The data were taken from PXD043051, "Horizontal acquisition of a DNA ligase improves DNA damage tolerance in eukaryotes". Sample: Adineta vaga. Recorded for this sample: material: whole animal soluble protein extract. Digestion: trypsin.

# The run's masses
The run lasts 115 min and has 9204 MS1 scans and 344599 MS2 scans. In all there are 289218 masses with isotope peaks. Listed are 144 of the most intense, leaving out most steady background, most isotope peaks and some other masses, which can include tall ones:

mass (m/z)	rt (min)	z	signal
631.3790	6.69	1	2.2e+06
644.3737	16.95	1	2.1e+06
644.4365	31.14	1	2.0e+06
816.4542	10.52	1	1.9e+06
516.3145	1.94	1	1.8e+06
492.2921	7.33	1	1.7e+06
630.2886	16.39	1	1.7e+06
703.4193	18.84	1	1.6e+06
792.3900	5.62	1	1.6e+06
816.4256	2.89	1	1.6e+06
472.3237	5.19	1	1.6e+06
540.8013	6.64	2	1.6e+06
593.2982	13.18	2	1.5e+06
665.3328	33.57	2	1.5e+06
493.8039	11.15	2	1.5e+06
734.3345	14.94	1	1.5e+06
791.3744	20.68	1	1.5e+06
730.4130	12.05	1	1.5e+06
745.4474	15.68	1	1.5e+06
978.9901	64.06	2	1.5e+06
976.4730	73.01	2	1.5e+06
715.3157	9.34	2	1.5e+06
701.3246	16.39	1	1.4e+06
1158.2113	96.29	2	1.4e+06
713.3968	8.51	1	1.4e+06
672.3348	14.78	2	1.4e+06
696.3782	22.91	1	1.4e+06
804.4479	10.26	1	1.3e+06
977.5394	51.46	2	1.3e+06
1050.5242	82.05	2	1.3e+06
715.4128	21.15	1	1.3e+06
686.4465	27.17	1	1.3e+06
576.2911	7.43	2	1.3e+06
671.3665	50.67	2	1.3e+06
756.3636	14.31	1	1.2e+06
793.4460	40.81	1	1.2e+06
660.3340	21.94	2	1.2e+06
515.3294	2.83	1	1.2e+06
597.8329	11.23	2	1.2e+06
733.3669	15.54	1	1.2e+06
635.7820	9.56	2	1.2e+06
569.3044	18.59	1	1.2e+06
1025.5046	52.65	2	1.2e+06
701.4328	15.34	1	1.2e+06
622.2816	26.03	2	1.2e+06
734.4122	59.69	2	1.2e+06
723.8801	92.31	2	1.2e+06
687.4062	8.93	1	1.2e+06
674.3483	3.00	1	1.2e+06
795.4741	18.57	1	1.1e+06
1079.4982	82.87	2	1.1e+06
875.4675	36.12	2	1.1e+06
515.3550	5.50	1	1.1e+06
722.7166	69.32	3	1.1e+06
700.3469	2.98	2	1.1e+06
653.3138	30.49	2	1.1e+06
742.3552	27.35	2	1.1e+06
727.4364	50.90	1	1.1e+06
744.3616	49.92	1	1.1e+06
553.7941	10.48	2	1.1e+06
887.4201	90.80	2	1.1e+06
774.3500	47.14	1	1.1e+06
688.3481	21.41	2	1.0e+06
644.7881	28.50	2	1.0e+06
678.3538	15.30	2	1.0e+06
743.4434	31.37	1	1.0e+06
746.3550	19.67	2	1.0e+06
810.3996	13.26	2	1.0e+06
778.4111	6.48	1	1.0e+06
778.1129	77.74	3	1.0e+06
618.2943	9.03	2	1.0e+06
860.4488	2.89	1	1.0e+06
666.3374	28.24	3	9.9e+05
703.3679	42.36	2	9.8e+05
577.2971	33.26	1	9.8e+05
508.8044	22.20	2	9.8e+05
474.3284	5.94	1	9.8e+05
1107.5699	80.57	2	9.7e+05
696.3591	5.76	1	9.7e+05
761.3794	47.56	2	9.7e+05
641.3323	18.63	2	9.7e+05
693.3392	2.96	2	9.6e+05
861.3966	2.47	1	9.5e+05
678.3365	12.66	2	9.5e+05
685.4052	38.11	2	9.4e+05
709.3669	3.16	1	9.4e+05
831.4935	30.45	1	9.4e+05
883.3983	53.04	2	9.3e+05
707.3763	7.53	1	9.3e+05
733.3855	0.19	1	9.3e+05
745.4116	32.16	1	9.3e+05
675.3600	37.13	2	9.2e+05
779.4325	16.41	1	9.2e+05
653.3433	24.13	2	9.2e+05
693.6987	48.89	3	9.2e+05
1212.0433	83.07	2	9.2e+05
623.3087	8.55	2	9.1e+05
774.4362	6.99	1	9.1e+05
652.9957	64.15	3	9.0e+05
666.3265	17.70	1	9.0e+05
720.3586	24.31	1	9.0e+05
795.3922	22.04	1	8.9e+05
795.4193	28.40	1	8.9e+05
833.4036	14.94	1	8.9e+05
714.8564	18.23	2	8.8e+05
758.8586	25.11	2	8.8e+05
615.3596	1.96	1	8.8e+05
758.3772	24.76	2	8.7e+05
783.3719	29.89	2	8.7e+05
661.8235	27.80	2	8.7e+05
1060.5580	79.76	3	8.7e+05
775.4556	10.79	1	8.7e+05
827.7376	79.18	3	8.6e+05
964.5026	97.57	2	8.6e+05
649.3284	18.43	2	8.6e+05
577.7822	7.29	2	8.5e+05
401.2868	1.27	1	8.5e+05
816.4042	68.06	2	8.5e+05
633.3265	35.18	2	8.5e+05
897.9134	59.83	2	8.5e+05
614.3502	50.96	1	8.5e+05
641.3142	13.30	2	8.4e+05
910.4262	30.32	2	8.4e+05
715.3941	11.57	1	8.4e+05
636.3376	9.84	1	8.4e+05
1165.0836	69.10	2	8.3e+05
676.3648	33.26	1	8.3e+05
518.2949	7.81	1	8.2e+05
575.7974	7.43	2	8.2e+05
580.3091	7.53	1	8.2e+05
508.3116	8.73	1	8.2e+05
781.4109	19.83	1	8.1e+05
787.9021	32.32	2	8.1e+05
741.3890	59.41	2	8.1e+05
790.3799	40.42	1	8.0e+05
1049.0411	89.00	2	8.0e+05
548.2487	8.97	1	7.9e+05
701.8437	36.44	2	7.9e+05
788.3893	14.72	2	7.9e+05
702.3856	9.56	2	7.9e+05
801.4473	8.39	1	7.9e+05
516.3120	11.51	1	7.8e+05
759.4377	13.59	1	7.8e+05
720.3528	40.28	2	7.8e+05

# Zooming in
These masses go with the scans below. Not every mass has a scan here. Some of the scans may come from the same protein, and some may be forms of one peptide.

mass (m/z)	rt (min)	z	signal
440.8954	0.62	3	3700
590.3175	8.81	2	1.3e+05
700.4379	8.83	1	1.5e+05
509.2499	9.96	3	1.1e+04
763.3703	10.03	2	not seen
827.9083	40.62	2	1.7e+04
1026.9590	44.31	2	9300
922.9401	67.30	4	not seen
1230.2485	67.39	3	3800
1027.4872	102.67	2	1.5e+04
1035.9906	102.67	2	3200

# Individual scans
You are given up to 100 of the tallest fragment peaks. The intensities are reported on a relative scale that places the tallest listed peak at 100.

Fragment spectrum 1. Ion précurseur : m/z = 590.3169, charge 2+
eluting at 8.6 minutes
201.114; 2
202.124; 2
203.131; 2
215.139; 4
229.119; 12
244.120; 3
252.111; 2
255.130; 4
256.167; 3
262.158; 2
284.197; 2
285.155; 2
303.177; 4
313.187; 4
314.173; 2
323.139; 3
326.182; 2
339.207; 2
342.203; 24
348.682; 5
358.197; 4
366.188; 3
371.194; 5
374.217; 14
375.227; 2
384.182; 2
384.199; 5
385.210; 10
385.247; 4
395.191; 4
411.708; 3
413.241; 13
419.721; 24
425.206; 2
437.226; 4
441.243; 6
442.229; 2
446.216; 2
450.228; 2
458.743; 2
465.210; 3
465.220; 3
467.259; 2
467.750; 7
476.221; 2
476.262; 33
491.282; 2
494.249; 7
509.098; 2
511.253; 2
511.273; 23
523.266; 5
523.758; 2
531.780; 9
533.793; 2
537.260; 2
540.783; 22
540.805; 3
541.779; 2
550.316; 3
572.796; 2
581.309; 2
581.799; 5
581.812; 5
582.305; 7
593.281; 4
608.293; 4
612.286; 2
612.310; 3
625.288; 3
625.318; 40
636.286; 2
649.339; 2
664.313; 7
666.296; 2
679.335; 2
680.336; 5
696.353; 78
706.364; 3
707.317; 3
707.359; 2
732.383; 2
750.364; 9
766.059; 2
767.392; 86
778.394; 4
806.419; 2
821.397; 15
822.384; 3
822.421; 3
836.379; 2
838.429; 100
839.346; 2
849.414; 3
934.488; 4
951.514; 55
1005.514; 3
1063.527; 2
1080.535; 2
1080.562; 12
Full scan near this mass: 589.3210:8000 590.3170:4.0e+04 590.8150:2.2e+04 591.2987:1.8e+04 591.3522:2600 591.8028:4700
Match: VEIAAANHAQR (99%)
From: non-specific serine/threonine protein kinase (XAT740_LOCUS3789, A0A813TRL8, Adineta ricciae)
Labelled peaks:
229.12 b2
252.11 int NH
256.17 int IAA
303.18 y2
314.17 int EIA
342.20 b3
348.68 y6(2+)
374.22 y3
384.20 y7(2+)
385.21 int EIAA
385.25 a4
413.24 b4
419.72 y8(2+)
467.75 y9-17(2+)
476.26 y9(2+)
494.25 y4-17
511.27 y4
531.78 y10-18(2+)
540.78 y10(2+)
581.31 precursor-18(2+)
581.80 precursor-17(2+)
582.31 precursor-17(2+) iso1
608.29 y5-17
625.32 y5
679.34 y6-17
696.35 y6
750.36 y7-17
767.39 y7
806.42 b8
821.40 y8-17
838.43 y8
934.49 y9-17
951.51 y9
1005.51 b10
1063.53 y10-17
1080.56 y10

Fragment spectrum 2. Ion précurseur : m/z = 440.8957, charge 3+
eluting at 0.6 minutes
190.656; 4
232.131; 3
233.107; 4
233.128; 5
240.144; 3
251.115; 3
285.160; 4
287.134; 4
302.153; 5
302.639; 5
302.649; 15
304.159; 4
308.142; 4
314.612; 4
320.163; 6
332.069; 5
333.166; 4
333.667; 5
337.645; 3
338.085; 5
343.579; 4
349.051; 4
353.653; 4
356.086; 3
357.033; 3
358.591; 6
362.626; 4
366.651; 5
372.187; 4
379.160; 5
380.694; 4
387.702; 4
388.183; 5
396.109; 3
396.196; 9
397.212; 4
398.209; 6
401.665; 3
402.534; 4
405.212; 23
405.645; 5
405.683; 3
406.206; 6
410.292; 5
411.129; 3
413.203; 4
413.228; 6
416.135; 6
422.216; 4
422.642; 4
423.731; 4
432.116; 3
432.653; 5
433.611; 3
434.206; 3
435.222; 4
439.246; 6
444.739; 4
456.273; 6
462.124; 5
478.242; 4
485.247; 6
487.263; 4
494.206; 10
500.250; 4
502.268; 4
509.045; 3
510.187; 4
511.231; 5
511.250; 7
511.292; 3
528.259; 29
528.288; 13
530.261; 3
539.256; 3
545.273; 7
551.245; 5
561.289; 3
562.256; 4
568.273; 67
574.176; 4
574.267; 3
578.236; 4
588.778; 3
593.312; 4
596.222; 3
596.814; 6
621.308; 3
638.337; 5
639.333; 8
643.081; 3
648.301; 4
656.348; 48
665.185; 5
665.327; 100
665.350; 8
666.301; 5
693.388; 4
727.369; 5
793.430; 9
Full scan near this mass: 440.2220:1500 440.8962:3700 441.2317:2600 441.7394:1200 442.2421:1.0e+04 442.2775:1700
Match: QRQDKPYTER (99%)
From: non-specific serine/threonine protein kinase (XAT740_LOCUS3789, A0A813TRL8, Adineta ricciae)
Labelled peaks:
287.13 y2-17
304.16 y2
320.16 b5-17(2+)
333.17 y5(2+)
372.19 int QDK
388.18 y3-17
396.20 b3-17
397.21 y6(2+)
398.21 y9(3+)
405.21 y3
413.23 b3
435.22 precursor-17(3+)
500.25 b8-18(2+)
511.23 b4-17
528.26 b4
528.29 int RQDK
551.25 y4-17
568.27 y4
596.81 y9(2+)
638.34 b5-18
639.33 b5-17
648.30 y5-17
656.35 b5
665.33 y5
793.43 y6

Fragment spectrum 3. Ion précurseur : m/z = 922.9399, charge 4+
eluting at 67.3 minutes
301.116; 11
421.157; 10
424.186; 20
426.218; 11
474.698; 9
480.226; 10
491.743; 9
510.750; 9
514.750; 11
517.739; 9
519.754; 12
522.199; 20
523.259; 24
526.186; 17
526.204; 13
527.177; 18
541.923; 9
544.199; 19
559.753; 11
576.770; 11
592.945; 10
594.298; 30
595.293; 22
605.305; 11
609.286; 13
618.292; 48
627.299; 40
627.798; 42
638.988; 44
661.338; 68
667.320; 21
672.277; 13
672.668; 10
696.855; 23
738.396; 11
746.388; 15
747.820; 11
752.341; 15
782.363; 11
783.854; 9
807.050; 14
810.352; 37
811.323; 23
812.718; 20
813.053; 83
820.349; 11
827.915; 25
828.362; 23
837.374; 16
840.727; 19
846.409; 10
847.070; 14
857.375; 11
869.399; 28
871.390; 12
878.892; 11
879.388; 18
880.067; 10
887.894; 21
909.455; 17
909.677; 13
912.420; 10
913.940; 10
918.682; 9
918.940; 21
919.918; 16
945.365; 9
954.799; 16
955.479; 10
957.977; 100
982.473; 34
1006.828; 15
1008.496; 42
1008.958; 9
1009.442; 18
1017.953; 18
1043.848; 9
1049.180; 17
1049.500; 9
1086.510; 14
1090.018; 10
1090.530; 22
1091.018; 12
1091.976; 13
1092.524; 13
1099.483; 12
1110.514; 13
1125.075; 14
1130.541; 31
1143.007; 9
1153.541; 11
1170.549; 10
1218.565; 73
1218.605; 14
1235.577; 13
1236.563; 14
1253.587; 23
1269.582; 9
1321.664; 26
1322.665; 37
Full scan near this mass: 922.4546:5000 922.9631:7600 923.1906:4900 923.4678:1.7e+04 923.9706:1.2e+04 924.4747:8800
Match: EGNNEQRPLNTPC(cam)YTPYYVAPEILSNDKYDK (99%)
From: non-specific serine/threonine protein kinase (XAT740_LOCUS3789, A0A813TRL8, Adineta ricciae)
Labelled peaks:
301.12 b3
421.16 int PC(cam)Y
424.19 int PYY
491.74 y8(2+)
510.75 b9-18(2+)
519.75 b9(2+)
522.20 int TPC(cam)Y
523.26 int PYYV
526.19 b5-18
527.18 b5-17
544.20 b5
576.77 b10(2+)
618.29 b11-18(2+)
627.30 b11(2+)
627.80 b11(2+) iso1
638.99 y16(3+)
661.34 y11(2+)
667.32 b12-17(2+)
672.67 y17(3+)
696.86 y12(2+)
746.39 y13(2+)
782.36 y6
810.35 b7-18
811.32 b7-17
812.72 y20(3+)
827.92 y14(2+)
828.36 b7
837.37 b14(2+)
846.41 y21(3+)
869.40 y7
878.89 b15-18(2+)
879.39 b15-17(2+)
887.89 b15(2+)
909.46 y15(2+)
918.68 precursor-17(4+)
918.94 precursor-17(4+) iso1
957.98 y16(2+)
982.47 y8
1008.50 y17(2+)
1008.96 b17-18(2+)
1009.44 b17-17(2+)
1017.95 b17(2+)
1049.18 y26(3+)
1090.02 y18(2+)
1099.48 b18(2+)
1218.57 y20(2+)
1235.58 b11-18
1236.56 b11-17
1253.59 b11
1321.66 y11
1322.67 y11 iso1

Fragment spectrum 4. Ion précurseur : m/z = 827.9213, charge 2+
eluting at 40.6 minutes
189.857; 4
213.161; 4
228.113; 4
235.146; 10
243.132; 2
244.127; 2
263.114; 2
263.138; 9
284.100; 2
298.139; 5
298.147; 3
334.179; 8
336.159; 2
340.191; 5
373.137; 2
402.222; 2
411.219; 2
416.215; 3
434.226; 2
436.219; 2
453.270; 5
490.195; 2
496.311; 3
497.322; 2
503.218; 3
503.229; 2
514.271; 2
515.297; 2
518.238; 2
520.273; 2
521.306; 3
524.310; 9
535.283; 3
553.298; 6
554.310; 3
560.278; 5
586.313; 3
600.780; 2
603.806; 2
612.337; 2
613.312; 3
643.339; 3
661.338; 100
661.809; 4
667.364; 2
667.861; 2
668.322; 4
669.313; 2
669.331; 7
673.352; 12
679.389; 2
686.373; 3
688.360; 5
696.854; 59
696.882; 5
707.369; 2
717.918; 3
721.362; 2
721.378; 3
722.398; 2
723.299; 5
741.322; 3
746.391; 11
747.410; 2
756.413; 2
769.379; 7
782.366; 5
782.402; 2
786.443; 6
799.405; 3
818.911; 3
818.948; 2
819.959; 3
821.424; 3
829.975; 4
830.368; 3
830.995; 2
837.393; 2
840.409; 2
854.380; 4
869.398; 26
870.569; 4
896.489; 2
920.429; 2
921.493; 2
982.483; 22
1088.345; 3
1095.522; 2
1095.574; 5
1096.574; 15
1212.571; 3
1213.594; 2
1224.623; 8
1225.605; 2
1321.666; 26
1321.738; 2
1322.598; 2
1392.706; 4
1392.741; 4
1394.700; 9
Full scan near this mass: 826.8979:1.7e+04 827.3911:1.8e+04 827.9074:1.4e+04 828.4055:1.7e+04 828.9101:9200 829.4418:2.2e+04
Against scan 3, this peptide measures about 2033.90 Da lighter. The peaks in common include scan 3's y6, y7, y8, y11, y11(2+), y12(2+) and y13(2+).
Match: YVAPEILSNDKYDK (99%)
From: non-specific serine/threonine protein kinase (XAT740_LOCUS3789, A0A813TRL8, Adineta ricciae)
Labelled peaks:
235.15 a2
244.13 y2-18
263.14 b2
298.14 int APE
334.18 b3
453.27 int PEIL
535.28 y4-18
553.30 y4
560.28 b5
603.81 y10-18(2+)
661.34 y11(2+)
668.32 y5
673.35 b6
688.36 b12-18(2+)
696.85 y12(2+)
746.39 y13(2+)
782.37 y6
786.44 b7
818.91 precursor-18(2+)
869.40 y7
982.48 y8
1095.57 y9
1213.59 b11-17
1224.62 y10
1321.67 y11
1392.71 y12

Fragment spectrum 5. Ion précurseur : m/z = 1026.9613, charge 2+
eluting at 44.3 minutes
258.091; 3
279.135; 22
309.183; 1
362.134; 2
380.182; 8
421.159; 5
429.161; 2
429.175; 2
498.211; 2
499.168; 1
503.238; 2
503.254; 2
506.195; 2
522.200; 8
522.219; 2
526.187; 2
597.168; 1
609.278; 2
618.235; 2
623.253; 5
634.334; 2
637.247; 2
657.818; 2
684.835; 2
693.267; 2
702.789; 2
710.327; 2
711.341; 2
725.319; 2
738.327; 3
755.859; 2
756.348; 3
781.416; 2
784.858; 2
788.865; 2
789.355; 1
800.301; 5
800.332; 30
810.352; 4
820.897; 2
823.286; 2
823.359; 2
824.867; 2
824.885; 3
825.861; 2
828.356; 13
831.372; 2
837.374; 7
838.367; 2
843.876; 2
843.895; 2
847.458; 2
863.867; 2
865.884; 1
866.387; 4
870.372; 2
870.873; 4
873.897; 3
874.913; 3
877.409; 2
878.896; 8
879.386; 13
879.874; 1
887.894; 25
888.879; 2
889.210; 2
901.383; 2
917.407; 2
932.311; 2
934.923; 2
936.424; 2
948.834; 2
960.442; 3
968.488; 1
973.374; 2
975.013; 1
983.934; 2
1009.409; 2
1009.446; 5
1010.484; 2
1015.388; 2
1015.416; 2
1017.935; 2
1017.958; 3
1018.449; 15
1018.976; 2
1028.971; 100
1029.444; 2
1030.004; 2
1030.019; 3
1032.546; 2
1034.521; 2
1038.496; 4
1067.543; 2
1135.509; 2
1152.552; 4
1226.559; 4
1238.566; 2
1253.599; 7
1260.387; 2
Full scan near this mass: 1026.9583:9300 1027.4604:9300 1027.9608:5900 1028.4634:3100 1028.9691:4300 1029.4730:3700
Relative to scan 3, the neutral mass is about 1635.82 Da lighter. The peaks in common include that scan's b7, b11, b14(2+) and b15(2+).
Match: EGNNEQRPLNTPC(cam)YTPY (80%)
From: non-specific serine/threonine protein kinase (XAT740_LOCUS3789, A0A813TRL8, Adineta ricciae), if the peptide is right
Labelled peaks:
279.14 y2
380.18 y3
522.20 int TPC(cam)Y
526.19 b5-18
800.33 y6
810.35 b7-18
828.36 b7
837.37 b14(2+)
878.90 b15-18(2+)
879.39 b15-17(2+)
887.89 b15(2+)
901.38 y7
936.42 b16(2+)
1015.42 y8
1017.96 precursor-18(2+)
1018.45 precursor-17(2+)
1038.50 b9
1135.51 b10-17
1152.55 b10
1253.60 b11

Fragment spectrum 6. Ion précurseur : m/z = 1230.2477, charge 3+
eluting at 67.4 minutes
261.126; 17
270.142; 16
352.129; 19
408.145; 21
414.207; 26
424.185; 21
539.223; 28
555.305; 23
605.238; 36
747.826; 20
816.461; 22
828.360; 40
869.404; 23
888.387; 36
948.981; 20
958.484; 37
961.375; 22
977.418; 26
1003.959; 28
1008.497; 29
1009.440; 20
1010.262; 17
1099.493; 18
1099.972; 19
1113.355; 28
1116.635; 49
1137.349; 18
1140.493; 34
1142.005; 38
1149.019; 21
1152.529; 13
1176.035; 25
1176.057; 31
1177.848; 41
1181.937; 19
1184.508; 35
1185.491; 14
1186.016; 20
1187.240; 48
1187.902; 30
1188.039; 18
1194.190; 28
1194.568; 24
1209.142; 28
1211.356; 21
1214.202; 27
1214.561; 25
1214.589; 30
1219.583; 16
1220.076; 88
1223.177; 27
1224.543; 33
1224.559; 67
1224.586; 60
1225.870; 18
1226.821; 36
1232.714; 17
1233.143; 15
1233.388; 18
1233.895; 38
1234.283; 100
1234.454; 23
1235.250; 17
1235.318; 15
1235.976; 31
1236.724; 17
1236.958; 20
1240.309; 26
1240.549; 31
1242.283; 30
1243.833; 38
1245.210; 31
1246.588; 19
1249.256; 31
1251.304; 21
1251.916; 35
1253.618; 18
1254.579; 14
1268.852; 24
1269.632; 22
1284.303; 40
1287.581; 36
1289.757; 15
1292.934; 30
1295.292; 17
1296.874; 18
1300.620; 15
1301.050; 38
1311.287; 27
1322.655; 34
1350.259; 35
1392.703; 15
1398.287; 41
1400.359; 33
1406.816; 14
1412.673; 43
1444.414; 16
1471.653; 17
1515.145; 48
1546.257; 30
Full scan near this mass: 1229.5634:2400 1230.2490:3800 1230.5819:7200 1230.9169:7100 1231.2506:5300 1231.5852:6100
Same neutral mass as scan 3, at another charge and at about the same time. Recurring here: scan 3's b7, b18(2+), y7 and y17(2+).
Match: EGNNEQRPLNTPC(cam)YTPYYVAPEILSNDKYDK (60%)
From: non-specific serine/threonine protein kinase (XAT740_LOCUS3789, A0A813TRL8, Adineta ricciae), if the peptide is right
Labelled peaks:
828.36 b7
869.40 y7
948.98 y16-18(2+)
1008.50 y17(2+)
1009.44 b17-17(2+)
1099.49 b18(2+)
1140.49 b19-17(2+)
1149.02 b19(2+)
1152.53 b10
1176.04 b20-17(2+)
1224.54 b21-17(2+)
1224.56 precursor-17(3+)
1224.59 y10
1392.70 y12

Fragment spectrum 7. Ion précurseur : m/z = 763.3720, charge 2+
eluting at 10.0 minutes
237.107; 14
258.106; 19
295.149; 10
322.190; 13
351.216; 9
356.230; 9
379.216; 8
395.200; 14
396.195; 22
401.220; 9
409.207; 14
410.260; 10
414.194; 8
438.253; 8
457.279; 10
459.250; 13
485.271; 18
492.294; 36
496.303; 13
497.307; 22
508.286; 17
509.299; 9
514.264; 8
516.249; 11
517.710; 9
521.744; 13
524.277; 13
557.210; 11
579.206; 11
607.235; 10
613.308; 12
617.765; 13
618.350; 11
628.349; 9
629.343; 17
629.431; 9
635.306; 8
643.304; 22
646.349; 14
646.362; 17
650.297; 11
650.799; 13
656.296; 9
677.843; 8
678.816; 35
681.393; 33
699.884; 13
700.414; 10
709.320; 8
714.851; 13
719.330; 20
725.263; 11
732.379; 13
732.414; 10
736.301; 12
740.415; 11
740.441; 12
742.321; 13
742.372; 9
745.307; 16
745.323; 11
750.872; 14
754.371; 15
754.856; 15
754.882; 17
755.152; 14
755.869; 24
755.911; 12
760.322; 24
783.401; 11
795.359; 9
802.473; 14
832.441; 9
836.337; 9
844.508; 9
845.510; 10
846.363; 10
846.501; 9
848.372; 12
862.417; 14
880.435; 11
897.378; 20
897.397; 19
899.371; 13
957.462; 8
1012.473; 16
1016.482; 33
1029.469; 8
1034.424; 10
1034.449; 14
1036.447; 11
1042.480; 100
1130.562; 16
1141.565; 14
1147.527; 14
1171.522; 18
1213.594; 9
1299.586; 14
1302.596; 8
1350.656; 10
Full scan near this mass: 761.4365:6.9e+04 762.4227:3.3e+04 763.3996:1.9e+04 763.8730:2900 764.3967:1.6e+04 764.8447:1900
Match: AVAHLHHMDMAHR (90%)
From: non-specific serine/threonine protein kinase (XAT740_LOCUS3789, A0A813TRL8, Adineta ricciae)
Labelled peaks:
295.15 y2-17
351.22 a4
379.22 b4
492.29 b5
514.26 y4
629.34 b6
719.33 y12-17(2+)
742.32 y6-18
754.37 precursor-18(2+)
754.86 precursor-17(2+)
760.32 y6
897.38 y7
1012.47 b9
1034.45 y8
1147.53 y9
Probable second peptide in the scan: VKQEPVTDNDEPR (2+, m/z 763.87): b3 356.23, b4 485.27, b6 681.39, y7 846.36, y9 1042.48, y10 1171.52, y11 1299.59

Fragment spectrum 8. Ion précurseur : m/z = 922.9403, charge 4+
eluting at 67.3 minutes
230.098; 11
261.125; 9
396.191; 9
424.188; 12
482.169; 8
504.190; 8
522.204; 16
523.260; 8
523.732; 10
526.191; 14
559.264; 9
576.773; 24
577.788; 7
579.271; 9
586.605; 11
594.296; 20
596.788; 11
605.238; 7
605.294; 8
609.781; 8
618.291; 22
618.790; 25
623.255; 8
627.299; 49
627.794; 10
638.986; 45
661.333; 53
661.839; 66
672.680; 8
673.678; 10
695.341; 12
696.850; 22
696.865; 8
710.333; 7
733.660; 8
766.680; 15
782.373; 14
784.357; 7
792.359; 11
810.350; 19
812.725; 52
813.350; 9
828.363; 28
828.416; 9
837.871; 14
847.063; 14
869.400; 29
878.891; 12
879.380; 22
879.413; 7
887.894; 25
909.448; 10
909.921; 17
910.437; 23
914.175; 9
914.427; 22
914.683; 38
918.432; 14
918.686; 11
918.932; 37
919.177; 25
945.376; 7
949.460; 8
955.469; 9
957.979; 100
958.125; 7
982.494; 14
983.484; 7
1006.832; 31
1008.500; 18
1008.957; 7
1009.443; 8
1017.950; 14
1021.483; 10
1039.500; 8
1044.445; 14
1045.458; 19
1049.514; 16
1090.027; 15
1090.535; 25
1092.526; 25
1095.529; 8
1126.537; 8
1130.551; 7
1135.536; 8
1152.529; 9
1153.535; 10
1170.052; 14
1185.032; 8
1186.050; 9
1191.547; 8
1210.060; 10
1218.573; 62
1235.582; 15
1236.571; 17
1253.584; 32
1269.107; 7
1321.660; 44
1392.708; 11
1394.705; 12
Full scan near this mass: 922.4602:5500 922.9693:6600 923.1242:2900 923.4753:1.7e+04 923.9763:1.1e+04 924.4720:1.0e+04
The same precursor as scan 3 and at about the same time. The peaks in common include scan 3's y15(2+), y16(2+), y16(3+), y17(2+), y17(3+), y18(2+), y20(2+) and y20(3+).
Match: EGNNEQRPLNTPC(cam)YTPYYVAPEILSNDKYDK (90%)
From: non-specific serine/threonine protein kinase (XAT740_LOCUS3789, A0A813TRL8, Adineta ricciae)
Labelled peaks:
261.13 int PY
424.19 int PYY
522.20 int TPC(cam)Y
526.19 b5-18
576.77 b10(2+)
594.30 int PYYVA
618.29 b11-18(2+)
618.79 b11-17(2+)
627.30 b11(2+)
638.99 y16(3+)
661.33 y11(2+)
661.84 y11(2+) iso1
672.68 y17(3+)
696.85 y12(2+)
782.37 y6
810.35 b7-18
812.73 y20(3+)
828.36 b7
869.40 y7
878.89 b15-18(2+)
879.38 b15-17(2+)
887.89 b15(2+)
909.45 y15(2+)
918.43 precursor-18(4+)
918.69 precursor-17(4+)
918.93 precursor-17(4+) iso1
919.18 precursor-17(4+) iso2
949.46 y16-17(2+)
957.98 y16(2+)
982.49 y8
1008.50 y17(2+)
1008.96 b17-18(2+)
1009.44 b17-17(2+)
1017.95 b17(2+)
1021.48 b9-17
1090.03 y18(2+)
1090.54 y18(2+) iso1
1152.53 b10
1153.54 b10 iso1
1170.05 y19(2+)
1210.06 y20-17(2+)
1218.57 y20(2+)
1235.58 b11-18
1236.57 b11-17
1253.58 b11
1269.11 y21(2+)
1321.66 y11
1392.71 y12

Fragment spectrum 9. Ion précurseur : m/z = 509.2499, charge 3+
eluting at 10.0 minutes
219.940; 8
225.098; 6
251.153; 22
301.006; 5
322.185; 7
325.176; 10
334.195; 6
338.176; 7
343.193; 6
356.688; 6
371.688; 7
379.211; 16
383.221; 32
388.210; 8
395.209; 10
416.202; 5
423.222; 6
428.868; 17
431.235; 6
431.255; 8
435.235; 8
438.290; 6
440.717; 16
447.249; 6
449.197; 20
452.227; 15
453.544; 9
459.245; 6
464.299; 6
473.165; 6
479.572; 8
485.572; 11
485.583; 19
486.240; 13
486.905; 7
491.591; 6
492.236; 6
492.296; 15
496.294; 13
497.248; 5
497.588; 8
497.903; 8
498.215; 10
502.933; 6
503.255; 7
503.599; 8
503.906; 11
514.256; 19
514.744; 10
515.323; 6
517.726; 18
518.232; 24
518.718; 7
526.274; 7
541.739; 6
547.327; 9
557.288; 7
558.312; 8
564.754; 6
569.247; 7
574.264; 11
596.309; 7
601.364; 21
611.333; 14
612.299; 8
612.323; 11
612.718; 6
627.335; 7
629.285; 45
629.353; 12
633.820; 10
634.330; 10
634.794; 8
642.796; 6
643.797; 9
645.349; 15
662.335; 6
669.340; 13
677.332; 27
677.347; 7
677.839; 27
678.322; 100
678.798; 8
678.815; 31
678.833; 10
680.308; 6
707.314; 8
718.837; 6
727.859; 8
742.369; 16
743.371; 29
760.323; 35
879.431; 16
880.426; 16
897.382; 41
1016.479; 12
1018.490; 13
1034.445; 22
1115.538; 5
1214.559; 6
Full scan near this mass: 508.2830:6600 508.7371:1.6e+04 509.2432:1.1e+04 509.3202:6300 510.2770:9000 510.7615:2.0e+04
The same neutral mass as scan 7, at another charge and at about the same time. The peaks in common include scan 7's b4, b5, b6, y4, y6, y7 and y8.
Match: AVAHLHHMDMAHR (99%)
From: non-specific serine/threonine protein kinase (XAT740_LOCUS3789, A0A813TRL8, Adineta ricciae)
Labelled peaks:
379.21 b4
383.22 y3
388.21 int HLH
428.87 y10(3+)
449.20 y7(2+)
459.25 int AHLH
464.30 a5
485.57 y12(3+)
492.30 b5
514.26 y4
517.73 y8(2+)
574.26 y9(2+)
601.36 a6
611.33 b6-18
629.29 y5
629.35 b6
642.80 y10(2+)
678.32 y11(2+)
718.84 y12-18(2+)
727.86 y12(2+)
760.32 y6
879.43 b8-18
897.38 y7
1034.45 y8
1214.56 b11

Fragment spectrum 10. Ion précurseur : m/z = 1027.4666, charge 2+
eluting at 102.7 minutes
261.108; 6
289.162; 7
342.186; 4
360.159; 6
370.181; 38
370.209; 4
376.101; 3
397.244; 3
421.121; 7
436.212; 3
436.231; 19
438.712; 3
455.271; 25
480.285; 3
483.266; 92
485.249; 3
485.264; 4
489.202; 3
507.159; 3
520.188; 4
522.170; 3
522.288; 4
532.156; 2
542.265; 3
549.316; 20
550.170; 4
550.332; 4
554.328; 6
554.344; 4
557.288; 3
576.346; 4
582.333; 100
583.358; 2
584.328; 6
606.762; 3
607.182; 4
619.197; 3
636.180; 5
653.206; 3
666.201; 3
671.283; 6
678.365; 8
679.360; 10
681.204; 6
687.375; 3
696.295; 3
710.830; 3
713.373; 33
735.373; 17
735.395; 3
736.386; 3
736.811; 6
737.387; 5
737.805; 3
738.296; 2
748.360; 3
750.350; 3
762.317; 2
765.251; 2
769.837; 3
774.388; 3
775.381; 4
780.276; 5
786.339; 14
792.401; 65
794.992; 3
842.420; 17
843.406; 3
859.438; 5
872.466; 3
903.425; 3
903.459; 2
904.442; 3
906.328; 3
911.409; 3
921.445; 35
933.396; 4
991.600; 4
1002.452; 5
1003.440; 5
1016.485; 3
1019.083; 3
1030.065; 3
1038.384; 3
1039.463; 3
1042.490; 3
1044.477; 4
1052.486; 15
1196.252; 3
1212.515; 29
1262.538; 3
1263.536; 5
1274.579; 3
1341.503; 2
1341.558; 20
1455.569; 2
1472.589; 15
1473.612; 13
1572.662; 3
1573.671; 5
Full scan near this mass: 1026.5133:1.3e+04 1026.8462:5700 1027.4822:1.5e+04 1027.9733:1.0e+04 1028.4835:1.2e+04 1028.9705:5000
Match: C(pyrocam)LLIVMEC(cam)MEGGELFNR (70%)
From: non-specific serine/threonine protein kinase (XAT740_LOCUS3789, A0A813TRL8, Adineta ricciae), if the peptide is right
Labelled peaks:
289.16 y2
342.19 a3
360.16 int VME
370.18 b3
421.12 int MEC(cam)
436.23 y3
455.27 a4
483.27 b4
520.19 int VMEC(cam)
549.32 y4
582.33 b5
606.76 y10(2+)
671.28 y11(2+)
678.37 y5
713.37 b6
735.37 y6
736.81 y12(2+)
774.39 y7-18
775.38 y7-17
786.34 y13(2+)
792.40 y7
842.42 b7
903.43 y8-18
921.45 y8
1002.45 b8
1052.49 y9
1212.52 y10
1262.54 b10
1263.54 b10 iso1
1341.56 y11
1455.57 y12-17
1472.59 y12

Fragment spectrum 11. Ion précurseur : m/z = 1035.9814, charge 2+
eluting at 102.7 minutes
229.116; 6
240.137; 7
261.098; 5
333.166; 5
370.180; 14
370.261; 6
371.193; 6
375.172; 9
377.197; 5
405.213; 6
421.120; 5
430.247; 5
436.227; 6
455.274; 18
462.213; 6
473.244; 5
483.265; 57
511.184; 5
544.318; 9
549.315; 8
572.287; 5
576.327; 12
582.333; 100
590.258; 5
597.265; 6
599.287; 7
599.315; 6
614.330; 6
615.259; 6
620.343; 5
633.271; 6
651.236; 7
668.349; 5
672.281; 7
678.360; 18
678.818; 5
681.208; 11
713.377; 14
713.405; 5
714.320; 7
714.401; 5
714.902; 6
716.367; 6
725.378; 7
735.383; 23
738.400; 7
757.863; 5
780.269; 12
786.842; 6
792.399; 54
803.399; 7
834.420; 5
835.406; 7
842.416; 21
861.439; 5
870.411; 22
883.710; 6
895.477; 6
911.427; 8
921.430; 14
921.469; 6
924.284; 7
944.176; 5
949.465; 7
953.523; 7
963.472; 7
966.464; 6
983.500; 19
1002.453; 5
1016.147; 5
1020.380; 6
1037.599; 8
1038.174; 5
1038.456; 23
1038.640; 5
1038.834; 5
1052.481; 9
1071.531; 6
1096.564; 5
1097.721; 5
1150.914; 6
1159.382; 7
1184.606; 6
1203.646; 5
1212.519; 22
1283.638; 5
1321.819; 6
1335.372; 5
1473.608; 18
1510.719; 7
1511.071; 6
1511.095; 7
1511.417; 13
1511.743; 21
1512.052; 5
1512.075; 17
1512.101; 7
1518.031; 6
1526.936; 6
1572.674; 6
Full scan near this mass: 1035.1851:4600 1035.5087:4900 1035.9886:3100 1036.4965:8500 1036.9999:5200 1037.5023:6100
Match: C(cam)LLIVMEC(cam)MEGGELFNR (99%)
From: non-specific serine/threonine protein kinase (XAT740_LOCUS3789, A0A813TRL8, Adineta ricciae)
Labelled peaks:
436.23 y3
549.32 y4
678.36 y5
735.38 y6
792.40 y7
921.43 y8
1052.48 y9
1212.52 y10

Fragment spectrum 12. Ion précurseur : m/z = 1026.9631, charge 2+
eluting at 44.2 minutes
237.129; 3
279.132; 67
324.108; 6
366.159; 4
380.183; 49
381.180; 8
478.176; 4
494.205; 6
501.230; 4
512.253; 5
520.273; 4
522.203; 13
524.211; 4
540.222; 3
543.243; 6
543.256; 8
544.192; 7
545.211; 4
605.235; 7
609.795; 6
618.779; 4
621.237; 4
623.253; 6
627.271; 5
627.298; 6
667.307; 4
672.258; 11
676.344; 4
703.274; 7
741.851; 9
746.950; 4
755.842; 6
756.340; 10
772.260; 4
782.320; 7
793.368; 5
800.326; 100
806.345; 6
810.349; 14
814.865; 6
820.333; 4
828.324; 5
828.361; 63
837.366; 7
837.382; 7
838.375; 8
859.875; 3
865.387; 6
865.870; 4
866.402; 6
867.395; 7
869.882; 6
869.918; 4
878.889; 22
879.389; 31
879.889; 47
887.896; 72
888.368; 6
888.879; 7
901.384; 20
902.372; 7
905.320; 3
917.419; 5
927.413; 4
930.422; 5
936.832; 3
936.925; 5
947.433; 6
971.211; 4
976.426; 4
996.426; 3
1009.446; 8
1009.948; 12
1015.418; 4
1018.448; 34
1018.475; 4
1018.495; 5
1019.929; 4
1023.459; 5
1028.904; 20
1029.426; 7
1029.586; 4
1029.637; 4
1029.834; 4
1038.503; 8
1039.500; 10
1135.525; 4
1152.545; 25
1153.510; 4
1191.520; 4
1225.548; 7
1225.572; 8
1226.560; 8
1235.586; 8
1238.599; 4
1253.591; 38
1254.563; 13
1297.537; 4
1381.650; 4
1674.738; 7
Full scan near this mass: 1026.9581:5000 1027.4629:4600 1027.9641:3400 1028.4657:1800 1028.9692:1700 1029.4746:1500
Compared with scan 3, the neutral mass is about 1635.82 Da lighter. The peaks in common include that scan's b5, b7, b11, b11(2+), b14(2+) and b15(2+).
Match: EGNNEQRPLNTPC(cam)YTPY (99%)
From: non-specific serine/threonine protein kinase (XAT740_LOCUS3789, A0A813TRL8, Adineta ricciae)
Labelled peaks:
279.13 y2
380.18 y3
522.20 int TPC(cam)Y
543.24 y4
544.19 b5
618.78 b11-17(2+)
627.30 b11(2+)
667.31 b12-17(2+)
672.26 b6
703.27 y5
755.84 b13(2+)
756.34 b13(2+) iso1
782.32 y6-18
800.33 y6
810.35 b7-18
828.36 b7
837.37 b14(2+)
878.89 b15-18(2+)
879.39 b15-17(2+)
879.89 b15-17(2+) iso1
887.90 b15(2+)
901.38 y7
927.41 b16-18(2+)
1015.42 y8
1018.45 precursor-17(2+)
1038.50 b9
1135.53 b10-17
1152.55 b10
1225.55 y10
1226.56 y10 iso1
1235.59 b11-18
1253.59 b11
1381.65 y11

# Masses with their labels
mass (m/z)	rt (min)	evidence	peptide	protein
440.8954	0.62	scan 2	QRQDKPYTER	non-specific serine/threonine protein kinase (A0A813TRL8)
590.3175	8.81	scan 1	VEIAAANHAQR	non-specific serine/threonine protein kinase (A0A813TRL8)
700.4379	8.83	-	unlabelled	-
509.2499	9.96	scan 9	AVAHLHHMDMAHR	non-specific serine/threonine protein kinase (A0A813TRL8)
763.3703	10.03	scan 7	AVAHLHHMDMAHR	non-specific serine/threonine protein kinase (A0A813TRL8)
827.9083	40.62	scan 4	YVAPEILSNDKYDK	non-specific serine/threonine protein kinase (A0A813TRL8)
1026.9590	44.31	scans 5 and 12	EGNNEQRPLNTPC(cam)YTPY	non-specific serine/threonine protein kinase (A0A813TRL8)
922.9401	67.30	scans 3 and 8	EGNNEQRPLNTPC(cam)YTPYYVAPEILSNDKYDK	non-specific serine/threonine protein kinase (A0A813TRL8)
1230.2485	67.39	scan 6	EGNNEQRPLNTPC(cam)YTPYYVAPEILSNDKYDK (uncertain)	non-specific serine/threonine protein kinase (A0A813TRL8), if the peptide is right
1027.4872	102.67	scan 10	C(pyrocam)LLIVMEC(cam)MEGGELFNR (uncertain)	non-specific serine/threonine protein kinase (A0A813TRL8), if the peptide is right
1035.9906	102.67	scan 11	C(cam)LLIVMEC(cam)MEGGELFNR	non-specific serine/threonine protein kinase (A0A813TRL8)

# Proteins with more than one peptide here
- Scans 1, 2, 3, 4, 7, 8, 9, 11 and 12: 7 peptides of non-specific serine/threonine protein kinase (XAT740_LOCUS3789, A0A813TRL8, Adineta ricciae). These scans cover residues 146-162, 165-174, 186-198, 226-256 and 364-374 of its 422 residues. Scans 5, 6 and 10 may belong here too.